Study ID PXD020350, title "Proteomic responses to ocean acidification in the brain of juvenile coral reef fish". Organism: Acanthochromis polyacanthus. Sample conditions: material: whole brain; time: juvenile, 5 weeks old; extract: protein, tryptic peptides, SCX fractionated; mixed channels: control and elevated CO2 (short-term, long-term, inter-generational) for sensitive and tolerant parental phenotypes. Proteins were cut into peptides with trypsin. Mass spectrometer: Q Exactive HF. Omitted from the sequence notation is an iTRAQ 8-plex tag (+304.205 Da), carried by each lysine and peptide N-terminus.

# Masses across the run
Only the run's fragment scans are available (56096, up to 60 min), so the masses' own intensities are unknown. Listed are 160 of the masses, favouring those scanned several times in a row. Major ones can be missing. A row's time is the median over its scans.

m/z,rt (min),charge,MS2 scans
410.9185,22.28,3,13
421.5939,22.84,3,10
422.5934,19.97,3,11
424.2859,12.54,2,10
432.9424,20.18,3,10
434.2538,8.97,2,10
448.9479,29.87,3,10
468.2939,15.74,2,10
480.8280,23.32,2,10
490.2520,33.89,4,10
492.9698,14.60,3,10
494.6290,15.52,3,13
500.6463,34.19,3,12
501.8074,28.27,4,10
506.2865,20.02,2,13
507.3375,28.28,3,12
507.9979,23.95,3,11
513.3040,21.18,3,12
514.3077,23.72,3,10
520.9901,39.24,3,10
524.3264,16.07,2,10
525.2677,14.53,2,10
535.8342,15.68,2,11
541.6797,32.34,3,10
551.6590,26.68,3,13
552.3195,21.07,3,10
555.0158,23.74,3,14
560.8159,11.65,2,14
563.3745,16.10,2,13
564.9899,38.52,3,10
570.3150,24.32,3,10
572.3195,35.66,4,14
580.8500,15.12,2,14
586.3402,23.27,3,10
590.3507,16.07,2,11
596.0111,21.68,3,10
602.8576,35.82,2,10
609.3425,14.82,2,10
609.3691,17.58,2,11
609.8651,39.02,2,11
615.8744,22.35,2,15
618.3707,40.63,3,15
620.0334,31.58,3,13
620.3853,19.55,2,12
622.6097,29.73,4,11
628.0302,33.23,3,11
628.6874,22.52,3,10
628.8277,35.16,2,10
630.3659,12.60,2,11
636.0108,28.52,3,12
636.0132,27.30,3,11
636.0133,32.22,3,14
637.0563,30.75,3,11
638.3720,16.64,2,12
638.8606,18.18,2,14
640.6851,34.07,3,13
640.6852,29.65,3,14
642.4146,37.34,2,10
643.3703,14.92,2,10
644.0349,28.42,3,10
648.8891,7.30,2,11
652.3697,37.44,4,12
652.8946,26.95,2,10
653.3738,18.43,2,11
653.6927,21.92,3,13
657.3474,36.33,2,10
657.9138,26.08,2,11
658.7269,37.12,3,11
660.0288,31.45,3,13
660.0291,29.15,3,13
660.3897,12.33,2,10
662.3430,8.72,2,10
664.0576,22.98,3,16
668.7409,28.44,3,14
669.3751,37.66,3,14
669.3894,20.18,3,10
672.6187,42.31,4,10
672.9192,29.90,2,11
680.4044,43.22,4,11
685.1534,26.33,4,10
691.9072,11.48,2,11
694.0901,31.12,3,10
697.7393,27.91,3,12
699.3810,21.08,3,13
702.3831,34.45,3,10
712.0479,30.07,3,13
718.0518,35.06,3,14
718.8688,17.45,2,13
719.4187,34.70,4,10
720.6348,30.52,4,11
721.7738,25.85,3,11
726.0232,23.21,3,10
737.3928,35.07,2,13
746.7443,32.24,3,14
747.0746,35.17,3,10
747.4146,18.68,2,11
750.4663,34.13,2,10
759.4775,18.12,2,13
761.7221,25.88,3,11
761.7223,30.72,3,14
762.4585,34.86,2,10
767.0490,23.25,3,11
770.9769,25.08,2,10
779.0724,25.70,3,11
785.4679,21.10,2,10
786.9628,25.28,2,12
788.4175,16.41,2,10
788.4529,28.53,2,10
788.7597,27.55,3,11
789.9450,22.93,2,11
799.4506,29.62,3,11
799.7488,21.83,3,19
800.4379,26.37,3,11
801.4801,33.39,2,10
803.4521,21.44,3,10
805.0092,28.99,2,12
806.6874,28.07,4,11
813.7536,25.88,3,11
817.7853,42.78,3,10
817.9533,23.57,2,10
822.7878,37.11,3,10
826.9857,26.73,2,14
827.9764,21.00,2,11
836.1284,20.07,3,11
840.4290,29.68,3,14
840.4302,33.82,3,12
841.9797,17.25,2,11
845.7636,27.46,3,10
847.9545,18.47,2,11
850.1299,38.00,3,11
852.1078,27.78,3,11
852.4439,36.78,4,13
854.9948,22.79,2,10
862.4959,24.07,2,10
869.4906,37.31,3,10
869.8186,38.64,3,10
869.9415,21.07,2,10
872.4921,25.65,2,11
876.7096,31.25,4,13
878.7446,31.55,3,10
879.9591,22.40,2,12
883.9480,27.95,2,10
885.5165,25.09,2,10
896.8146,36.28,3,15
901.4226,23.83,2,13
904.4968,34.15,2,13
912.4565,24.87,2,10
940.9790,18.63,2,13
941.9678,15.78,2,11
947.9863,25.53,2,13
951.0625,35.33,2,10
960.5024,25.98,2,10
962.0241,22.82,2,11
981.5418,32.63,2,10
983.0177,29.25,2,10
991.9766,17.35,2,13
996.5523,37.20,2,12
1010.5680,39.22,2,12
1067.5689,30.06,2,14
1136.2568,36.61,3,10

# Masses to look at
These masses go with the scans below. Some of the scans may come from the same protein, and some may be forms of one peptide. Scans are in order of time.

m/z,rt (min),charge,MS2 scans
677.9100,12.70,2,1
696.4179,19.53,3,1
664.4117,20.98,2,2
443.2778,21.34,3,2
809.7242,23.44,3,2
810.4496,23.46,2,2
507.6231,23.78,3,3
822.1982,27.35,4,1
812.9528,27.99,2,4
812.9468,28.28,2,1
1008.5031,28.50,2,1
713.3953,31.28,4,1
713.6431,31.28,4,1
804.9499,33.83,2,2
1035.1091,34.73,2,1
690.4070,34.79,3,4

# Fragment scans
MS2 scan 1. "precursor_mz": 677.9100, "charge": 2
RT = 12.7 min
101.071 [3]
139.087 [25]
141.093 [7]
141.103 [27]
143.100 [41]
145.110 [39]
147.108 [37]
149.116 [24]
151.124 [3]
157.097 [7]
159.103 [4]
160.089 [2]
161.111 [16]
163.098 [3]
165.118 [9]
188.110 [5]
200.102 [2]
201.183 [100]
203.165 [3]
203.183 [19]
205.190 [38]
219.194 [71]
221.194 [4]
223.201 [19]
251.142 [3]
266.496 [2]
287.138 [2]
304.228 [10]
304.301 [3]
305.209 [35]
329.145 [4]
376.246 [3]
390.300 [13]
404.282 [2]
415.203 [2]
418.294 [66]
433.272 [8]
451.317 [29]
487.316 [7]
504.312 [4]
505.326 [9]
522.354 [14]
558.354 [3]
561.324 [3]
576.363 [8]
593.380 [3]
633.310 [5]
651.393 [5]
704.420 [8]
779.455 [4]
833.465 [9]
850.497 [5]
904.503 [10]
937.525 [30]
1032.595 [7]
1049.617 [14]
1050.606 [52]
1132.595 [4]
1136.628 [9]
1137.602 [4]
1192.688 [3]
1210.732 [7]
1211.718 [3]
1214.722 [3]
Interpreted peaks: y1+ +K at 451.317; y2+ +A at 522.354; y3+ +E at 651.393; y4+ +Q at 779.455; y5+ +A at 850.497; y6+ +S at 937.525; b1+ +I at 418.294; b2+ +S at 505.326; b3+ +A at 576.363; b4+ +Q at 704.420; b5+ +E at 833.465; b6+ +A at 904.503; b2-H2O+ at 487.316; b3-H2O+ at 558.354; a1+ at 390.300; internal AQE at 329.145; imm. Q at 101.071; whole tag at 305.209
Leading candidate: ISAQEAK (secure)

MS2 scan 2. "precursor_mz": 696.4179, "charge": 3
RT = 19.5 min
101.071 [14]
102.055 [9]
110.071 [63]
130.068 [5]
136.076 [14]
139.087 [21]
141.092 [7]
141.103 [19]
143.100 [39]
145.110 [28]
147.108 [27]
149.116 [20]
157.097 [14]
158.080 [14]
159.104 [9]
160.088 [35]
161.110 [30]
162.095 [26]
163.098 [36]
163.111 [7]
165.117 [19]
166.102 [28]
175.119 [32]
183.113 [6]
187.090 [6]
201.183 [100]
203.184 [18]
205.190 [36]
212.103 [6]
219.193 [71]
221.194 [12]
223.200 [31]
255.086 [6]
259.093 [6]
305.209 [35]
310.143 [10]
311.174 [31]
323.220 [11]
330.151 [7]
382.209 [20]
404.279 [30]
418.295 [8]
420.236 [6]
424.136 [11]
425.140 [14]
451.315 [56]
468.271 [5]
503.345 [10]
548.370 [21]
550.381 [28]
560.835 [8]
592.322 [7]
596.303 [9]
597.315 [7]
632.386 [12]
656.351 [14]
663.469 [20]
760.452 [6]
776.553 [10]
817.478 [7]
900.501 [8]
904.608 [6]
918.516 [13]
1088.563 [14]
Interpreted peaks: y1+ +K at 451.315; y2+ +V at 550.381; y3+ +L at 663.469; y4+ +L at 776.553; y5+ +Q at 904.608; b1+ +V at 404.279; b2+ +V at 503.345; b3+ +E at 632.386; b4+ +Q at 760.452; b5+ +G at 817.478; b6+ +T at 918.516; b8++ +HQ at 592.322; b9++ +Q at 656.351; b6-H2O+ at 900.501; imm. Q at 101.071; imm. E at 102.055; imm. H at 110.071; whole tag at 305.209
Leading candidate: VVEQGTHQQLLVK (secure)

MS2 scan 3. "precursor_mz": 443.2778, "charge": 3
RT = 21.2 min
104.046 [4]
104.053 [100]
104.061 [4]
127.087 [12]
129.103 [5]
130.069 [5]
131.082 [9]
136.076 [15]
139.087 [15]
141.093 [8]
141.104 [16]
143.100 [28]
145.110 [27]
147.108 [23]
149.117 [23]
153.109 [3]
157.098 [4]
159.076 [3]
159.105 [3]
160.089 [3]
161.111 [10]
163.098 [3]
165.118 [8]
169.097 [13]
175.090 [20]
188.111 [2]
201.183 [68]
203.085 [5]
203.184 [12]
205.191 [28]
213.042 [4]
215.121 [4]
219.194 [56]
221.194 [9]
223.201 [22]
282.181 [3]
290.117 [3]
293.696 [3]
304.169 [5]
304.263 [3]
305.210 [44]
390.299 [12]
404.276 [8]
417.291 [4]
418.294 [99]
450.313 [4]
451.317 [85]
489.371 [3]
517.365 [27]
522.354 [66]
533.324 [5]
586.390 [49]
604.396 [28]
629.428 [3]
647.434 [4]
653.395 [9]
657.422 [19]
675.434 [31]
Interpreted peaks: y1+ +K at 451.317; y2+ +A at 522.354; y3+ +M at 653.395; b1+ +L at 418.294; b2+ +V at 517.365; b3+ +S at 604.396; b4+ +A at 675.434; b3-H2O+ at 586.390; b4-H2O+ at 657.422; a1+ at 390.299; a2+ at 489.371; a4+ at 647.434; internal SA-CO at 131.082; internal SA at 159.076; internal AM-CO at 175.090; internal AM at 203.085; internal SAM at 290.117; imm. M at 104.053; whole tag at 305.210
Leading candidate: LVSAMAK (secure)

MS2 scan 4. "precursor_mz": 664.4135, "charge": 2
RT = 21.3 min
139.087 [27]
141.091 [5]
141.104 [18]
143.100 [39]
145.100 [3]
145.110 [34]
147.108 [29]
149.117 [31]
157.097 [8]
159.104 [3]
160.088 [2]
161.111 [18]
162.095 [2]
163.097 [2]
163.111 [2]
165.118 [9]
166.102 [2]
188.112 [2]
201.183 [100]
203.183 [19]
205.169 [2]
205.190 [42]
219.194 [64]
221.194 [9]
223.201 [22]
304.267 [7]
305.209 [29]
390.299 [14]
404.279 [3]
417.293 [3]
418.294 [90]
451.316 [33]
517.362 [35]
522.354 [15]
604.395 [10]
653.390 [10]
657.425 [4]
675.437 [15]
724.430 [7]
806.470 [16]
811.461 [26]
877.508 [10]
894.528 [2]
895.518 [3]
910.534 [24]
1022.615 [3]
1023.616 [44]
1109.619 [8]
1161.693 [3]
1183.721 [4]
Same neutral mass as scan 3, in a different charge state and at about the same time. The peaks in common include that scan's b1+, b2+, b3+, b4+, y1+, y2+ and y3+.
Interpreted peaks: y1+ +K at 451.316; y2+ +A at 522.354; y3+ +M at 653.390; y4+ +A at 724.430; y5+ +S at 811.461; y6+ +V at 910.534; b1+ +L at 418.294; b2+ +V at 517.362; b3+ +S at 604.395; b4+ +A at 675.437; b5+ +M at 806.470; b6+ +A at 877.508; b4-H2O+ at 657.425; a1+ at 390.299; whole tag at 305.209
Leading candidate: LVSAMAK (secure)

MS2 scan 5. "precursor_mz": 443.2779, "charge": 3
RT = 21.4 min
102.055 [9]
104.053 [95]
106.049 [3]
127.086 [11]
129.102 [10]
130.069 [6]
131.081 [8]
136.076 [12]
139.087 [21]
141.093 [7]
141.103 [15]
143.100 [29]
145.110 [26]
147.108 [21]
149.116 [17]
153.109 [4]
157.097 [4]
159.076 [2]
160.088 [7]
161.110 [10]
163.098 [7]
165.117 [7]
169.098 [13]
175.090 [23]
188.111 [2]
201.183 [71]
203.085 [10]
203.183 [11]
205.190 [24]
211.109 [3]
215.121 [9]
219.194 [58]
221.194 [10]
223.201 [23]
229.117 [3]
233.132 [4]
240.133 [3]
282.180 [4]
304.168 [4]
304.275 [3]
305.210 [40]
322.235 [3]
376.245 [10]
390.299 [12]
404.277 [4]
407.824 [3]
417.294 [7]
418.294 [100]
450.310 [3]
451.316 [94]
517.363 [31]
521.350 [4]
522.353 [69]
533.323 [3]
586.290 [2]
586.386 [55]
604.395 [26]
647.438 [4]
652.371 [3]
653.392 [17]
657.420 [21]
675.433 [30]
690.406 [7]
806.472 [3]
Same precursor as scan 3 and at about the same time. The peaks in common include that scan's b1+, b2+, b3+, b4+, y1+, y2+ and y3+.
Interpreted peaks: y1+ +K at 451.316; y2+ +A at 522.353; y3+ +M at 653.392; b1+ +L at 418.294; b2+ +V at 517.363; b3+ +S at 604.395; b4+ +A at 675.433; b5+ +M at 806.472; b3-H2O+ at 586.386; b4-H2O+ at 657.420; a1+ at 390.299; a4+ at 647.438; internal SA-CO at 131.081; internal SA at 159.076; internal AM-CO at 175.090; internal AM at 203.085; imm. M at 104.053; whole tag at 305.210
Leading candidate: LVSAMAK (secure)

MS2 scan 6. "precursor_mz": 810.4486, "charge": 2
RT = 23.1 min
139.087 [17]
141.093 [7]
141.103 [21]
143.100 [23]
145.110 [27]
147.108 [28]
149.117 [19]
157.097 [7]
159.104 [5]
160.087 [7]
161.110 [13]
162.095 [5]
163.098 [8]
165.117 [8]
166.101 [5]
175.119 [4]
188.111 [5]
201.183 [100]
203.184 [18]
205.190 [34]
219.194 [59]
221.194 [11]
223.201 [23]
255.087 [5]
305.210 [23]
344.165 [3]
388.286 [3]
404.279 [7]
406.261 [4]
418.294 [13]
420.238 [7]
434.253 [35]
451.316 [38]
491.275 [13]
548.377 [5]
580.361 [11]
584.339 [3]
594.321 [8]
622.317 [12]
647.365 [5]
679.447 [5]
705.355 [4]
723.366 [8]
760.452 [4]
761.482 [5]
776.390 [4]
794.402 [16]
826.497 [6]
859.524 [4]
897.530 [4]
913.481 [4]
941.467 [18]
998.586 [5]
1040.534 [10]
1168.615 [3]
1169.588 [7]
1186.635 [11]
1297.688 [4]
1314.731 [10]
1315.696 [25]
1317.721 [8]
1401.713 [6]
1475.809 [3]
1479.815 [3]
Interpreted peaks: y1+ +K at 451.316; y2+ +E at 580.361; y4+ +FV at 826.497; y5+ +A at 897.530; y6+ +T at 998.586; y8+ +GM at 1186.635; b1+ +E at 434.253; b2+ +G at 491.275; b3+ +M at 622.317; b4+ +T at 723.366; b5+ +A at 794.402; b6+ +F at 941.467; b7+ +V at 1040.534; b8+ +E at 1169.588; y8-H2O+ at 1168.615; b4-H2O+ at 705.355; b5-H2O+ at 776.390; a1+ at 406.261; a3+ at 594.321; whole tag at 305.210
Leading candidate: EGMTAFVEK (secure)

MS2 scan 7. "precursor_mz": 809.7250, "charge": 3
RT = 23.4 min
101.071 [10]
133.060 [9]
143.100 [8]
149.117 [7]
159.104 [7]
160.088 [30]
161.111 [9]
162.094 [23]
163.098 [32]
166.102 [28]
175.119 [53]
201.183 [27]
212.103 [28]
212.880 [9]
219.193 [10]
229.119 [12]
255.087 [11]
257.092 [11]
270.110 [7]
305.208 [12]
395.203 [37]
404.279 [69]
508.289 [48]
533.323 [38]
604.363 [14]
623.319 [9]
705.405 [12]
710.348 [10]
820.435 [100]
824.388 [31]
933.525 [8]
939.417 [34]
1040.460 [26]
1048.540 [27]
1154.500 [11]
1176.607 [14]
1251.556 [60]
Interpreted peaks: y1+ +R at 175.119; y3+ +GY at 395.203; y4+ +I at 508.289; y5+ +D at 623.319; y6+ +S at 710.348; y7+ +N at 824.388; y8+ +D at 939.417; y9+ +T at 1040.460; y10+ +N at 1154.500; y11+ +P at 1251.556; b1+ +V at 404.279; b2+ +E at 533.323; b3+ +A at 604.363; b4+ +T at 705.405; b5+ +D at 820.435; b6+ +I at 933.525; b7+ +D at 1048.540; b8+ +Q at 1176.607; internal PN at 212.103; internal DI at 229.119; imm. Q at 101.071
Leading candidate: VEATDIDQPNTDNSDIGYR (secure)

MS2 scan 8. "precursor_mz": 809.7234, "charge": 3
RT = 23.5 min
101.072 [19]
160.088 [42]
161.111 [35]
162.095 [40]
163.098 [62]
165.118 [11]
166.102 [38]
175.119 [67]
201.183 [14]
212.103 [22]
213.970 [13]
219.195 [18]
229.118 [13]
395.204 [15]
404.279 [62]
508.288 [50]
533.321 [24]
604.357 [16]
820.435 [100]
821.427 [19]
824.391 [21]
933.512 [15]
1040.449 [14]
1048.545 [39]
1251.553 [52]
Same precursor as scan 7 and at about the same time. Recurring here: that scan's b6+, b7+, y1+, y3+, y4+, y7+, y9+ and y11+.
Interpreted peaks: y1+ +R at 175.119; y3+ +GY at 395.204; y4+ +I at 508.288; y7+ +NSD at 824.391; y9+ +TD at 1040.449; y11+ +PN at 1251.553; b1+ +V at 404.279; b2+ +E at 533.321; b3+ +A at 604.357; b5+ +TD at 820.435; b6+ +I at 933.512; b7+ +D at 1048.545; internal PN at 212.103; internal DI at 229.118; imm. Q at 101.072
Leading candidate: VEATDIDQPNTDNSDIGYR (secure)

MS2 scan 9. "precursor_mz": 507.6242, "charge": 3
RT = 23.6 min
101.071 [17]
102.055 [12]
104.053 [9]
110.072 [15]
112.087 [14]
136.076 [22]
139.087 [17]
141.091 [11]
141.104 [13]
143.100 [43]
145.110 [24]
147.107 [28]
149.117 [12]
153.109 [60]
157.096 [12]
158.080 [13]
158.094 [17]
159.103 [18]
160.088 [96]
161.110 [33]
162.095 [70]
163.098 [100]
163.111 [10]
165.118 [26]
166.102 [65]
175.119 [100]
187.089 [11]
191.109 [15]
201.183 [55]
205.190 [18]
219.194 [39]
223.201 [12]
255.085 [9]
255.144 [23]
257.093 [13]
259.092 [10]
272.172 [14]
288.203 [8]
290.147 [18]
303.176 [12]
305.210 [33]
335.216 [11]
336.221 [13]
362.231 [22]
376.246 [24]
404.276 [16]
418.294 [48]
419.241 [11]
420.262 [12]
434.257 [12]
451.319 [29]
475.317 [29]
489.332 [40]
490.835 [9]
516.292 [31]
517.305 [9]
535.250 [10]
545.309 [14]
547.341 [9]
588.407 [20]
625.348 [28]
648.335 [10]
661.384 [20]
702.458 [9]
Interpreted peaks: y1+ +R at 175.119; y2+ +D at 290.147; y5+ +TGS at 535.250; y6+ +I at 648.335; b1+ +E at 434.257; b4+ +VGA at 661.384; y1-NH3+ at 158.094; imm. E at 102.055; imm. R-NH3 at 112.087
Leading candidate: EVGAIVITGSDR (favoured)

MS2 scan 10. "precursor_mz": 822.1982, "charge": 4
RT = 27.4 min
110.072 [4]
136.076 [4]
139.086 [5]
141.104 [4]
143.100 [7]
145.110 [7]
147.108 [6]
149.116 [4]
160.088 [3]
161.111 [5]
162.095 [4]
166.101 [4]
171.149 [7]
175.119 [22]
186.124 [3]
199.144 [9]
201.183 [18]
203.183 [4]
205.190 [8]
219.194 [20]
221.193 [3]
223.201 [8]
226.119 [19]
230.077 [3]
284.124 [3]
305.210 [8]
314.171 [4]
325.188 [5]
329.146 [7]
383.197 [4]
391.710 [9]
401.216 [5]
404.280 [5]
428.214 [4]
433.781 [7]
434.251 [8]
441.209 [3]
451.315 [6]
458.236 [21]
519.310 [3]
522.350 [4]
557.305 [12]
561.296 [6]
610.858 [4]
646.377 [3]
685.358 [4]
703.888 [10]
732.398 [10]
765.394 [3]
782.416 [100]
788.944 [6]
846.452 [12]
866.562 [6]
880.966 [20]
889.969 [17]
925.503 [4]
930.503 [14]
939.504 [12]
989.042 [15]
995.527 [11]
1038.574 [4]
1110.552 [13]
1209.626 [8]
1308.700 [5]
Interpreted peaks: -
Leading candidate: no reliable match
Seems to contain ions of: EKPQEADGIDSVVVVDNVPQVGPER, charge 4, m/z 821.95; its peaks: y1+ at 175.119; y3+ at 401.216; y4+ at 458.236; y5+ at 557.305; y6+ at 685.358; y7+ at 782.416; b2+ at 866.562; y9+ at 995.527; y10+ at 1110.552; y11+ at 1209.626

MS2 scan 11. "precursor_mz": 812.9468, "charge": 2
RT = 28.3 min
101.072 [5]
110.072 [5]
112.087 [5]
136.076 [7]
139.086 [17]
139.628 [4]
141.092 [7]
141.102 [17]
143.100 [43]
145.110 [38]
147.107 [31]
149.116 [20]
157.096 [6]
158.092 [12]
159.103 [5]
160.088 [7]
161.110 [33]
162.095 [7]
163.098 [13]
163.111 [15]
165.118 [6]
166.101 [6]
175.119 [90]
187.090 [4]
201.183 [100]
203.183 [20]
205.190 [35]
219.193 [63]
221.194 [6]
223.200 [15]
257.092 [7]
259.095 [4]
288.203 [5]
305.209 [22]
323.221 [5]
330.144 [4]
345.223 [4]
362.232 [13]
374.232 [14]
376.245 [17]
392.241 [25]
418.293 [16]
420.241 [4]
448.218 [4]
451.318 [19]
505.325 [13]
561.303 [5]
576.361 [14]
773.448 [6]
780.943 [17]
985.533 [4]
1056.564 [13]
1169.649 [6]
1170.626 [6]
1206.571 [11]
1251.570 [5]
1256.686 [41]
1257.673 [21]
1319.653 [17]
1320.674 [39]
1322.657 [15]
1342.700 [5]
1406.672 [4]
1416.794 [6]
Interpreted peaks: y1+ +R at 175.119; y4+ +TGD at 448.218; y5+ +L at 561.303; y7+ +LV at 773.448; b1+ +S at 392.241; b2+ +L at 505.325; b3+ +A at 576.361; y1-NH3+ at 158.092; y3-NH3+ at 330.144; y9-CH4SO+ at 985.533; y10-CH4SO+ at 1056.564; y11-CH4SO+ at 1169.649; precursor-CH4SO++ at 780.943; imm. R-NH3 at 112.087; whole tag at 305.209
Leading candidate: SLAM[Oxidation]ELVLTGDR (secure)

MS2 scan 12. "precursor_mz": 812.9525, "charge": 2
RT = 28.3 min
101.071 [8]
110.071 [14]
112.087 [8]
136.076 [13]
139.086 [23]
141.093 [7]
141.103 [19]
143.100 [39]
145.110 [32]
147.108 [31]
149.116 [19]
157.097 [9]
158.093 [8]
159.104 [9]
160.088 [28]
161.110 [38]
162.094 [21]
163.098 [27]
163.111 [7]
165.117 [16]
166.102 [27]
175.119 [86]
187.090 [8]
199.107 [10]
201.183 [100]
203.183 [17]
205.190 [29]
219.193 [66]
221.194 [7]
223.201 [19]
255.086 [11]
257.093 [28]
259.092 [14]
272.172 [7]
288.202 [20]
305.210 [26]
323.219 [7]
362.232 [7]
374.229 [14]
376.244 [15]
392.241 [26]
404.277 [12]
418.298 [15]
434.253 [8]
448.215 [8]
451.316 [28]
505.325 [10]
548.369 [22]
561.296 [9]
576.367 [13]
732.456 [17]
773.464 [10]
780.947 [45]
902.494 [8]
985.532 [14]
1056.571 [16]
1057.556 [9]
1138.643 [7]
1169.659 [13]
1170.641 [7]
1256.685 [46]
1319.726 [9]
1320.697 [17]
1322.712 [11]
Same precursor as scan 11 and at about the same time. The peaks in common include that scan's b1+, b2+, b3+, y1+, y4+, y5+ and y7+.
Interpreted peaks: y1+ +R at 175.119; y4+ +TGD at 448.215; y5+ +L at 561.296; y7+ +LV at 773.464; y8+ +E at 902.494; b1+ +S at 392.241; b2+ +L at 505.325; b3+ +A at 576.367; y1-NH3+ at 158.093; y9-CH4SO+ at 985.532; y10-CH4SO+ at 1056.571; y11-CH4SO+ at 1169.659; a3+ at 548.369; precursor-CH4SO++ at 780.947; imm. R-NH3 at 112.087; whole tag at 305.210
Leading candidate: SLAM[Oxidation]ELVLTGDR (probable)

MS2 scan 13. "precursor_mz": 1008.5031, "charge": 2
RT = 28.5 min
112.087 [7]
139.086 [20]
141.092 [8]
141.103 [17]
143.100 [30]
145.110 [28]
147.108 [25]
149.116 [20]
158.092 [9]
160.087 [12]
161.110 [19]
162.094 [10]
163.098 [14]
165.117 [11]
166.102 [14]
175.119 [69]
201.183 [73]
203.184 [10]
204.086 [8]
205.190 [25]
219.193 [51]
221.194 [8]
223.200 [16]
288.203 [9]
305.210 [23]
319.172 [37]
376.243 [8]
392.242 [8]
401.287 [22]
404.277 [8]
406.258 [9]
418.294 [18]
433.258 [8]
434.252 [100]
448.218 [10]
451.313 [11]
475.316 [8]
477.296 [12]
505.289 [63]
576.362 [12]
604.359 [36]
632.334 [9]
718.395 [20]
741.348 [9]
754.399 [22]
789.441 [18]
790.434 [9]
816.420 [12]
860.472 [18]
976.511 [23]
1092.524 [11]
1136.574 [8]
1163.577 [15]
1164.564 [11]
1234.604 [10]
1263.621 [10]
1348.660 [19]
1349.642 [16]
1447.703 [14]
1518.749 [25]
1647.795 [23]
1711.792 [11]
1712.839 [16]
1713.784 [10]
Interpreted peaks: y1+ +R at 175.119; y3+ +GS at 319.172; y4+ +E at 448.218; y6+ +LA at 632.334; b1+ +E at 434.252; b2+ +A at 505.289; b3+ +V at 604.359; b4+ +N at 718.395; b5+ +A at 789.441; b6+ +A at 860.472; b8+ +FE at 1136.574; y1-NH3+ at 158.092; y8-CH4SO+ at 816.420; y10-CH4SO+ at 1092.524; y12-CH4SO+ at 1234.604; y15-CH4SO+ at 1518.749; a1+ at 406.258; a2+ at 477.296; a3+ at 576.362; imm. R-NH3 at 112.087; whole tag at 305.210
Leading candidate: EAVNAAFEM[Oxidation]TLAEGSR (secure)

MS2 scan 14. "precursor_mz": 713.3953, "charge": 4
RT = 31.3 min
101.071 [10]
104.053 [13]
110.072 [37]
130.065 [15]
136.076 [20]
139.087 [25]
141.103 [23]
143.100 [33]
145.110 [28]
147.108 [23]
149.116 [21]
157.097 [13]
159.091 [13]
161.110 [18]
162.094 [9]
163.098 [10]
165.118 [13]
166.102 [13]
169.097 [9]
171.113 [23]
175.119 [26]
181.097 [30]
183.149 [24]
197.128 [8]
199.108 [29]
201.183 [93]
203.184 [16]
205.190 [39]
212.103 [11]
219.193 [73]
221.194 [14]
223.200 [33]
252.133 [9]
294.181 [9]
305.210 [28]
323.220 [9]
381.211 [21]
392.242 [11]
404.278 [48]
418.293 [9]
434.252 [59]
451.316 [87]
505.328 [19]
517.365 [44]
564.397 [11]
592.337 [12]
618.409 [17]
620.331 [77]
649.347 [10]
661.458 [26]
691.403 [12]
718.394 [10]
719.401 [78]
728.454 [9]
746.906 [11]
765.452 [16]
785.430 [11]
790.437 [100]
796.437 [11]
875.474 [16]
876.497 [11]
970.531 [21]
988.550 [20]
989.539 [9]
Interpreted peaks: y1+ +K at 451.316; y2+ +L at 564.397; y3+ +P at 661.458; y10++ at 746.906; y11++ +V at 796.437; y13++ +SA at 875.474; b1+ +E at 434.252; b2+ +W at 620.331; b3+ +V at 719.401; b4+ +A at 790.437; b6+ +PT at 988.550; b6-H2O+ at 970.531; a2+ at 592.337; a3+ at 691.403; imm. Y at 136.076; imm. W at 159.091; whole tag at 305.210
Leading candidate: EWVAPTISAVENDRGPYPLK (secure)

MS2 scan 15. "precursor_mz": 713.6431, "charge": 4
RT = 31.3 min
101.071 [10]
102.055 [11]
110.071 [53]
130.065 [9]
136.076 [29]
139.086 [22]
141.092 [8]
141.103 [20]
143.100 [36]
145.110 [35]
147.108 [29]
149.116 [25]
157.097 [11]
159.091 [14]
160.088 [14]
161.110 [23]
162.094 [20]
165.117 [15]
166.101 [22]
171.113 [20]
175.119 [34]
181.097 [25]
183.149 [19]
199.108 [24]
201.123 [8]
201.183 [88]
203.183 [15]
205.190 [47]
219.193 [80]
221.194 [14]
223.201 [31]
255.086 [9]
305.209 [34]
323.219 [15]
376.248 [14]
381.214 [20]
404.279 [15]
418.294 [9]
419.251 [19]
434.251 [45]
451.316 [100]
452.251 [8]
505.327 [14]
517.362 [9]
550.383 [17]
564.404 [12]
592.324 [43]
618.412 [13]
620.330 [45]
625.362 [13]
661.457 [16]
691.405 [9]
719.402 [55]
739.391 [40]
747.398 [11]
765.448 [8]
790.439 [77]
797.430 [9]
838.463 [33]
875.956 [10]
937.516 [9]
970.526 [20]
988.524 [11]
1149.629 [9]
Against scan 14, this peptide measures about 0.99 Da heavier. Shared peaks include that scan's b1+, b2+, b3+, b4+, y1+, y2+ and y3+. Shifted by that mass, divided by the ion's charge: scan 14's y10++ to 747.398, y13++ to 875.956.
Interpreted peaks: y1+ +K at 451.316; y2+ +L at 564.404; y3+ +P at 661.457; y8++ at 625.362; y10++ +EN[Deamidated] at 747.398; y13++ +SAV at 875.956; b1+ +E at 434.251; b2+ +W at 620.330; b3+ +V at 719.402; b4+ +A at 790.439; b6+ +PT at 988.524; b6-H2O+ at 970.526; a3+ at 691.405; imm. E at 102.055; imm. Y at 136.076; imm. W at 159.091; whole tag at 305.209
Leading candidate: EWVAPTISAVEN[Deamidated]DRGPYPLK (probable)

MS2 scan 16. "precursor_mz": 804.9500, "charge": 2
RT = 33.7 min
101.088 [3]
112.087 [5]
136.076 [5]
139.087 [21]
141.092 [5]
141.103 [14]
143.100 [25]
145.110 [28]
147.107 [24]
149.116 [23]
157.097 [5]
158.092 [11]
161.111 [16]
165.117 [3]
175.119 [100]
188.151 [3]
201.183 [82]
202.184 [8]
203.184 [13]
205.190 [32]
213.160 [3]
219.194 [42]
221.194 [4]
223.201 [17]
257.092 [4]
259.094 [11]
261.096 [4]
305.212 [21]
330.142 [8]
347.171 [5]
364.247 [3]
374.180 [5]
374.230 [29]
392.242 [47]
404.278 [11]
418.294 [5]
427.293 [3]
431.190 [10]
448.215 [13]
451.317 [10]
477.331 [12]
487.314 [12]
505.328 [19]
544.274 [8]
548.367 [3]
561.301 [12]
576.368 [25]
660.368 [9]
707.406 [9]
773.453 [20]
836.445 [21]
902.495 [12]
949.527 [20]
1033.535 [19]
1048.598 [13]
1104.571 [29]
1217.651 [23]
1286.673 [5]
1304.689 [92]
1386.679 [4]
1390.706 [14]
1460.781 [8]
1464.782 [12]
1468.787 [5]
Compared with scan 11, the neutral mass is about 15.99 Da lighter. Recurring here: that scan's b1+, b2+, b3+, y1+, y4+, y5+ and y7+.
Interpreted peaks: y1+ +R at 175.119; y3+ +GD at 347.171; y4+ +T at 448.215; y5+ +L at 561.301; y6+ +V at 660.368; y7+ +L at 773.453; y8+ +E at 902.495; y9+ +M at 1033.535; y10+ +A at 1104.571; y11+ +L at 1217.651; b1+ +S at 392.242; b2+ +L at 505.328; b3+ +A at 576.368; b4+ +M at 707.406; b5+ +E at 836.445; b6+ +L at 949.527; b7+ +V at 1048.598; y1-NH3+ at 158.092; y3-NH3+ at 330.142; y4-NH3+ at 431.190; y5-NH3+ at 544.274; b2-H2O+ at 487.314; a1+ at 364.247; a2+ at 477.331; a3+ at 548.367; internal LV at 213.160; internal LVLT at 427.293; imm. R-NH3 at 112.087; whole tag at 305.212
Leading candidate: SLAMELVLTGDR (secure)

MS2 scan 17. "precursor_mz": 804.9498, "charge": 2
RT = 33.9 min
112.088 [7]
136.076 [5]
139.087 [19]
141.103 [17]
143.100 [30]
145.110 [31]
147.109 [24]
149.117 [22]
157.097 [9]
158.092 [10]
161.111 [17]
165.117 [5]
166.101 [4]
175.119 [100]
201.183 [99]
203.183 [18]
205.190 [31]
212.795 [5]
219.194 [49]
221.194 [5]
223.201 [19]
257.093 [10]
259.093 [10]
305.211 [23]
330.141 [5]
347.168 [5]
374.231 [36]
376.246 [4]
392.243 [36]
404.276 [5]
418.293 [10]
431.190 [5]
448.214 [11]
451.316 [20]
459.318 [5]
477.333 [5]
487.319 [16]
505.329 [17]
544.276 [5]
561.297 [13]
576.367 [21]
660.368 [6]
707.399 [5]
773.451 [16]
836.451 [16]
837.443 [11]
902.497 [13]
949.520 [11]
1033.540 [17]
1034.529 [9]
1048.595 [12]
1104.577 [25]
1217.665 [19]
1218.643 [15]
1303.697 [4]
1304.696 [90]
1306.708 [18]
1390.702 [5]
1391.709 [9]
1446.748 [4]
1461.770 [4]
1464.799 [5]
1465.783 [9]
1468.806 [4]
The same precursor as scan 16 and at about the same time. Shared peaks include that scan's y4+, y5+, y6+, y7+, y8+, y9+, y10+ and y11+.
Interpreted peaks: y1+ +R at 175.119; y3+ +GD at 347.168; y4+ +T at 448.214; y5+ +L at 561.297; y6+ +V at 660.368; y7+ +L at 773.451; y8+ +E at 902.497; y9+ +M at 1033.540; y10+ +A at 1104.577; y11+ +L at 1217.665; b1+ +S at 392.243; b2+ +L at 505.329; b3+ +A at 576.367; b4+ +M at 707.399; b5+ +E at 836.451; b6+ +L at 949.520; b7+ +V at 1048.595; y1-NH3+ at 158.092; y3-NH3+ at 330.141; y4-NH3+ at 431.190; y5-NH3+ at 544.276; b2-H2O+ at 487.319; a2+ at 477.333; imm. R-NH3 at 112.088; whole tag at 305.211
Leading candidate: SLAMELVLTGDR (secure)

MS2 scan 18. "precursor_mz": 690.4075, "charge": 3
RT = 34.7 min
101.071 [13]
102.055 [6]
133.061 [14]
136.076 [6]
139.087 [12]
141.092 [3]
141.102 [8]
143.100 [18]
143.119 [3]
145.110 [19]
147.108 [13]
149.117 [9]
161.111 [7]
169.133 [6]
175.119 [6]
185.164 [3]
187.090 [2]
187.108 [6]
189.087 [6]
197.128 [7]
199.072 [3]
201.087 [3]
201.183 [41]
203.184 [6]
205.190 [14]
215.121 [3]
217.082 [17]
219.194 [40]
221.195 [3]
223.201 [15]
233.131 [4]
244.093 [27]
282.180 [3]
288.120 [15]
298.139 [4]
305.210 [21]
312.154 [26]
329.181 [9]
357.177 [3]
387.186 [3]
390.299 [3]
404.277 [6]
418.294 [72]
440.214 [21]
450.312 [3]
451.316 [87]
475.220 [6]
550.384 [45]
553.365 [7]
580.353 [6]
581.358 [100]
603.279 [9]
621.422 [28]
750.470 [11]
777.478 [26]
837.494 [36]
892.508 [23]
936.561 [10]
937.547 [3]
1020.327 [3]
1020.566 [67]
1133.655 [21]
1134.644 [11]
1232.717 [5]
Interpreted peaks: y1+ +K at 451.316; y2+ +V at 550.384; y3+ +A at 621.422; y4+ +E at 750.470; y5+ +S at 837.494; y6+ +V at 936.561; b1+ +I at 418.294; b2+ +Y at 581.358; b4+ +PV at 777.478; b5+ +D at 892.508; b6+ +Q at 1020.566; b7+ +L at 1133.655; b8+ +V at 1232.717; y8-H2O++ at 580.353; a1+ at 390.299; a2+ at 553.365; internal PV-CO at 169.133; internal VS at 187.108; internal SE-CO at 189.087; internal PV at 197.128; internal SE-H2O at 199.072; internal EA at 201.087; internal SE at 217.082; internal DQ at 244.093; internal SEA at 288.120; internal PVD at 312.154; internal DQL at 357.177; internal VSEA at 387.186; internal PVDQ at 440.214; internal YPVD at 475.220; imm. Q at 101.071; imm. E at 102.055; imm. Y at 136.076; whole tag at 305.210
Leading candidate: IYPVDQLVSEAVK (secure)

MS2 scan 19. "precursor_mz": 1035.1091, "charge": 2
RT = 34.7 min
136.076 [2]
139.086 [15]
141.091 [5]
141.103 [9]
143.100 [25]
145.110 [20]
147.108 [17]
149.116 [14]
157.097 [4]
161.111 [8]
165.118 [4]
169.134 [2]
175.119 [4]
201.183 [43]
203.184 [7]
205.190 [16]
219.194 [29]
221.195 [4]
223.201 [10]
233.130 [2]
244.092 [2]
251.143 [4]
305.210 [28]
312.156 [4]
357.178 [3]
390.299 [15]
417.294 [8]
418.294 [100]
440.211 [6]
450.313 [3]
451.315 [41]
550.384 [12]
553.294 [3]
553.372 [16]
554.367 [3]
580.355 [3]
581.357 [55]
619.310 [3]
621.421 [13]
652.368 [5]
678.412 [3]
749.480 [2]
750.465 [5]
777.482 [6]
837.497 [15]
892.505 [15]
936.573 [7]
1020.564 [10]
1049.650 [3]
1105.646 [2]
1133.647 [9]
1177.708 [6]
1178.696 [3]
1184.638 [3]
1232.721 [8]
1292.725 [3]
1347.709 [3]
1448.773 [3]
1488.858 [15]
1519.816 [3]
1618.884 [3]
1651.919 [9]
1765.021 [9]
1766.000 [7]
The same neutral mass as scan 18, in a different charge state and at about the same time. Recurring here: that scan's b7+, b8+, y1+, y2+, y3+, y4+, y5+ and y6+.
Interpreted peaks: y1+ +K at 451.315; y2+ +V at 550.384; y3+ +A at 621.421; y4+ +E at 750.465; y5+ +S at 837.497; y6+ +V at 936.573; y7+ +L at 1049.650; y8+ +Q at 1177.708; y9+ +D at 1292.725; y11+ +PV at 1488.858; y12+ +Y at 1651.919; b1+ +I at 418.294; b2+ +Y at 581.357; b3+ +P at 678.412; b4+ +V at 777.482; b5+ +D at 892.505; b6+ +Q at 1020.564; b7+ +L at 1133.647; b8+ +V at 1232.721; b10+ +SE at 1448.773; b11+ +A at 1519.816; b12+ +V at 1618.884; y8-H2O++ at 580.355; a1+ at 390.299; a2+ at 553.372; a4+ at 749.480; a7+ at 1105.646; internal DQ at 244.092; internal PVD at 312.156; internal DQL at 357.178; internal PVDQ at 440.211; internal PVDQL at 553.294; internal PVDQLV at 652.368; imm. Y at 136.076; whole tag at 305.210
Leading candidate: IYPVDQLVSEAVK (secure)

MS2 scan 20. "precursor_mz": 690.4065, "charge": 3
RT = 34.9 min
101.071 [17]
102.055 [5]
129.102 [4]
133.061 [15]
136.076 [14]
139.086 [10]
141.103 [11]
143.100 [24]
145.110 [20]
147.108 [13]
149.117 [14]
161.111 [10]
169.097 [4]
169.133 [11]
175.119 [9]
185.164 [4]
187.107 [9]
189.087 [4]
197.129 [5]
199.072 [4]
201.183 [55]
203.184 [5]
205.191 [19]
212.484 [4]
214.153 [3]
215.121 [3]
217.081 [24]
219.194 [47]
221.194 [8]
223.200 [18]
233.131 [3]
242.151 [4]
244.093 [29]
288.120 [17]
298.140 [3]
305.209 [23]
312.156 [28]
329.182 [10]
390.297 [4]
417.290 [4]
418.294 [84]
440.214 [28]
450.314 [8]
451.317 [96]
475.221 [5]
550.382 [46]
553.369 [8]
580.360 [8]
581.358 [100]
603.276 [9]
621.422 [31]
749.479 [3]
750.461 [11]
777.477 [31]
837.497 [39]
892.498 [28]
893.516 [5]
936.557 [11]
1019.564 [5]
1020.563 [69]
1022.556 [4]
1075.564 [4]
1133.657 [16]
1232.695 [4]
Same precursor as scan 18 and at about the same time. Recurring here: that scan's b7+, b8+, y1+, y2+, y3+, y4+, y5+ and y6+.
Interpreted peaks: y1+ +K at 451.317; y2+ +V at 550.382; y3+ +A at 621.422; y4+ +E at 750.461; y5+ +S at 837.497; y6+ +V at 936.557; b1+ +I at 418.294; b2+ +Y at 581.358; b4+ +PV at 777.477; b5+ +D at 892.498; b6+ +Q at 1020.563; b7+ +L at 1133.657; b8+ +V at 1232.695; y8-H2O++ at 580.360; a1+ at 390.297; a2+ at 553.369; a4+ at 749.479; internal VS-H2O at 169.097; internal PV-CO at 169.133; internal VS at 187.107; internal SE-CO at 189.087; internal PV at 197.129; internal SE-H2O at 199.072; internal QL-CO at 214.153; internal SE at 217.081; internal QL at 242.151; internal DQ at 244.093; internal SEA at 288.120; internal PVD at 312.156; internal PVDQ at 440.214; imm. Q at 101.071; imm. E at 102.055; imm. Y at 136.076; whole tag at 305.209
Leading candidate: IYPVDQLVSEAVK (secure)

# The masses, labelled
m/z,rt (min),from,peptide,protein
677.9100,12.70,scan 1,ISAQEAK,"Enoyl-CoA hydratase, mitochondrial (A0A3Q1EFF0)"
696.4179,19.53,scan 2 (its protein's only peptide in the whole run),VVEQGTHQQLLVK,"ATP-binding cassette, sub-family B (MDR/TAP), member 4 (A0A3Q1EXX8) (rests on one peptide)"
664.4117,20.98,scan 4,LVSAMAK,"Enoyl-CoA hydratase, mitochondrial (A0A3Q1EFF0)"
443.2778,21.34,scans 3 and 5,LVSAMAK,"Enoyl-CoA hydratase, mitochondrial (A0A3Q1EFF0)"
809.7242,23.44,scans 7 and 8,VEATDIDQPNTDNSDIGYR,Cadherin-1 (A0A3Q1G2U5)
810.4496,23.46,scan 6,EGMTAFVEK,"Enoyl-CoA hydratase, mitochondrial (A0A3Q1EFF0)"
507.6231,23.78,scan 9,EVGAIVITGSDR (uncertain),"Enoyl-CoA hydratase, mitochondrial (A0A3Q1EFF0), if the peptide is right"
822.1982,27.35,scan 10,unknown,-
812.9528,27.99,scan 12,SLAM[Oxidation]ELVLTGDR,"Enoyl-CoA hydratase, mitochondrial (A0A3Q1EFF0)"
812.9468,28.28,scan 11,SLAM[Oxidation]ELVLTGDR,"Enoyl-CoA hydratase, mitochondrial (A0A3Q1EFF0)"
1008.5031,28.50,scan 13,EAVNAAFEM[Oxidation]TLAEGSR,"Enoyl-CoA hydratase, mitochondrial (A0A3Q1EFF0)"
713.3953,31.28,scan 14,EWVAPTISAVENDRGPYPLK,Cadherin-1 (A0A3Q1G2U5)
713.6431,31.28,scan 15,EWVAPTISAVEN[Deamidated]DRGPYPLK,Cadherin-1 (A0A3Q1G2U5)
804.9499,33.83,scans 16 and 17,SLAMELVLTGDR,"Enoyl-CoA hydratase, mitochondrial (A0A3Q1EFF0)"
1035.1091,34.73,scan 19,IYPVDQLVSEAVK,"Enoyl-CoA hydratase, mitochondrial (A0A3Q1EFF0)"
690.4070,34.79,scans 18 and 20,IYPVDQLVSEAVK,"Enoyl-CoA hydratase, mitochondrial (A0A3Q1EFF0)"

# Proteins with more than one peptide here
- Scans 1, 3, 4, 5, 6, 11, 12, 13, 16, 17, 18, 19 and 20: 6 peptides of Enoyl-CoA hydratase, mitochondrial (A0A3Q1EFF0). These scans cover residues 187-205, 213-225, 236-258 and 275-283 of its 291 residues. Scan 9 may belong here too.
- Scans 7, 8, 14 and 15: 2 peptides of Cadherin-1 (A0A3Q1G2U5). These scans cover residues 134-153 and 262-280 of its 832 residues.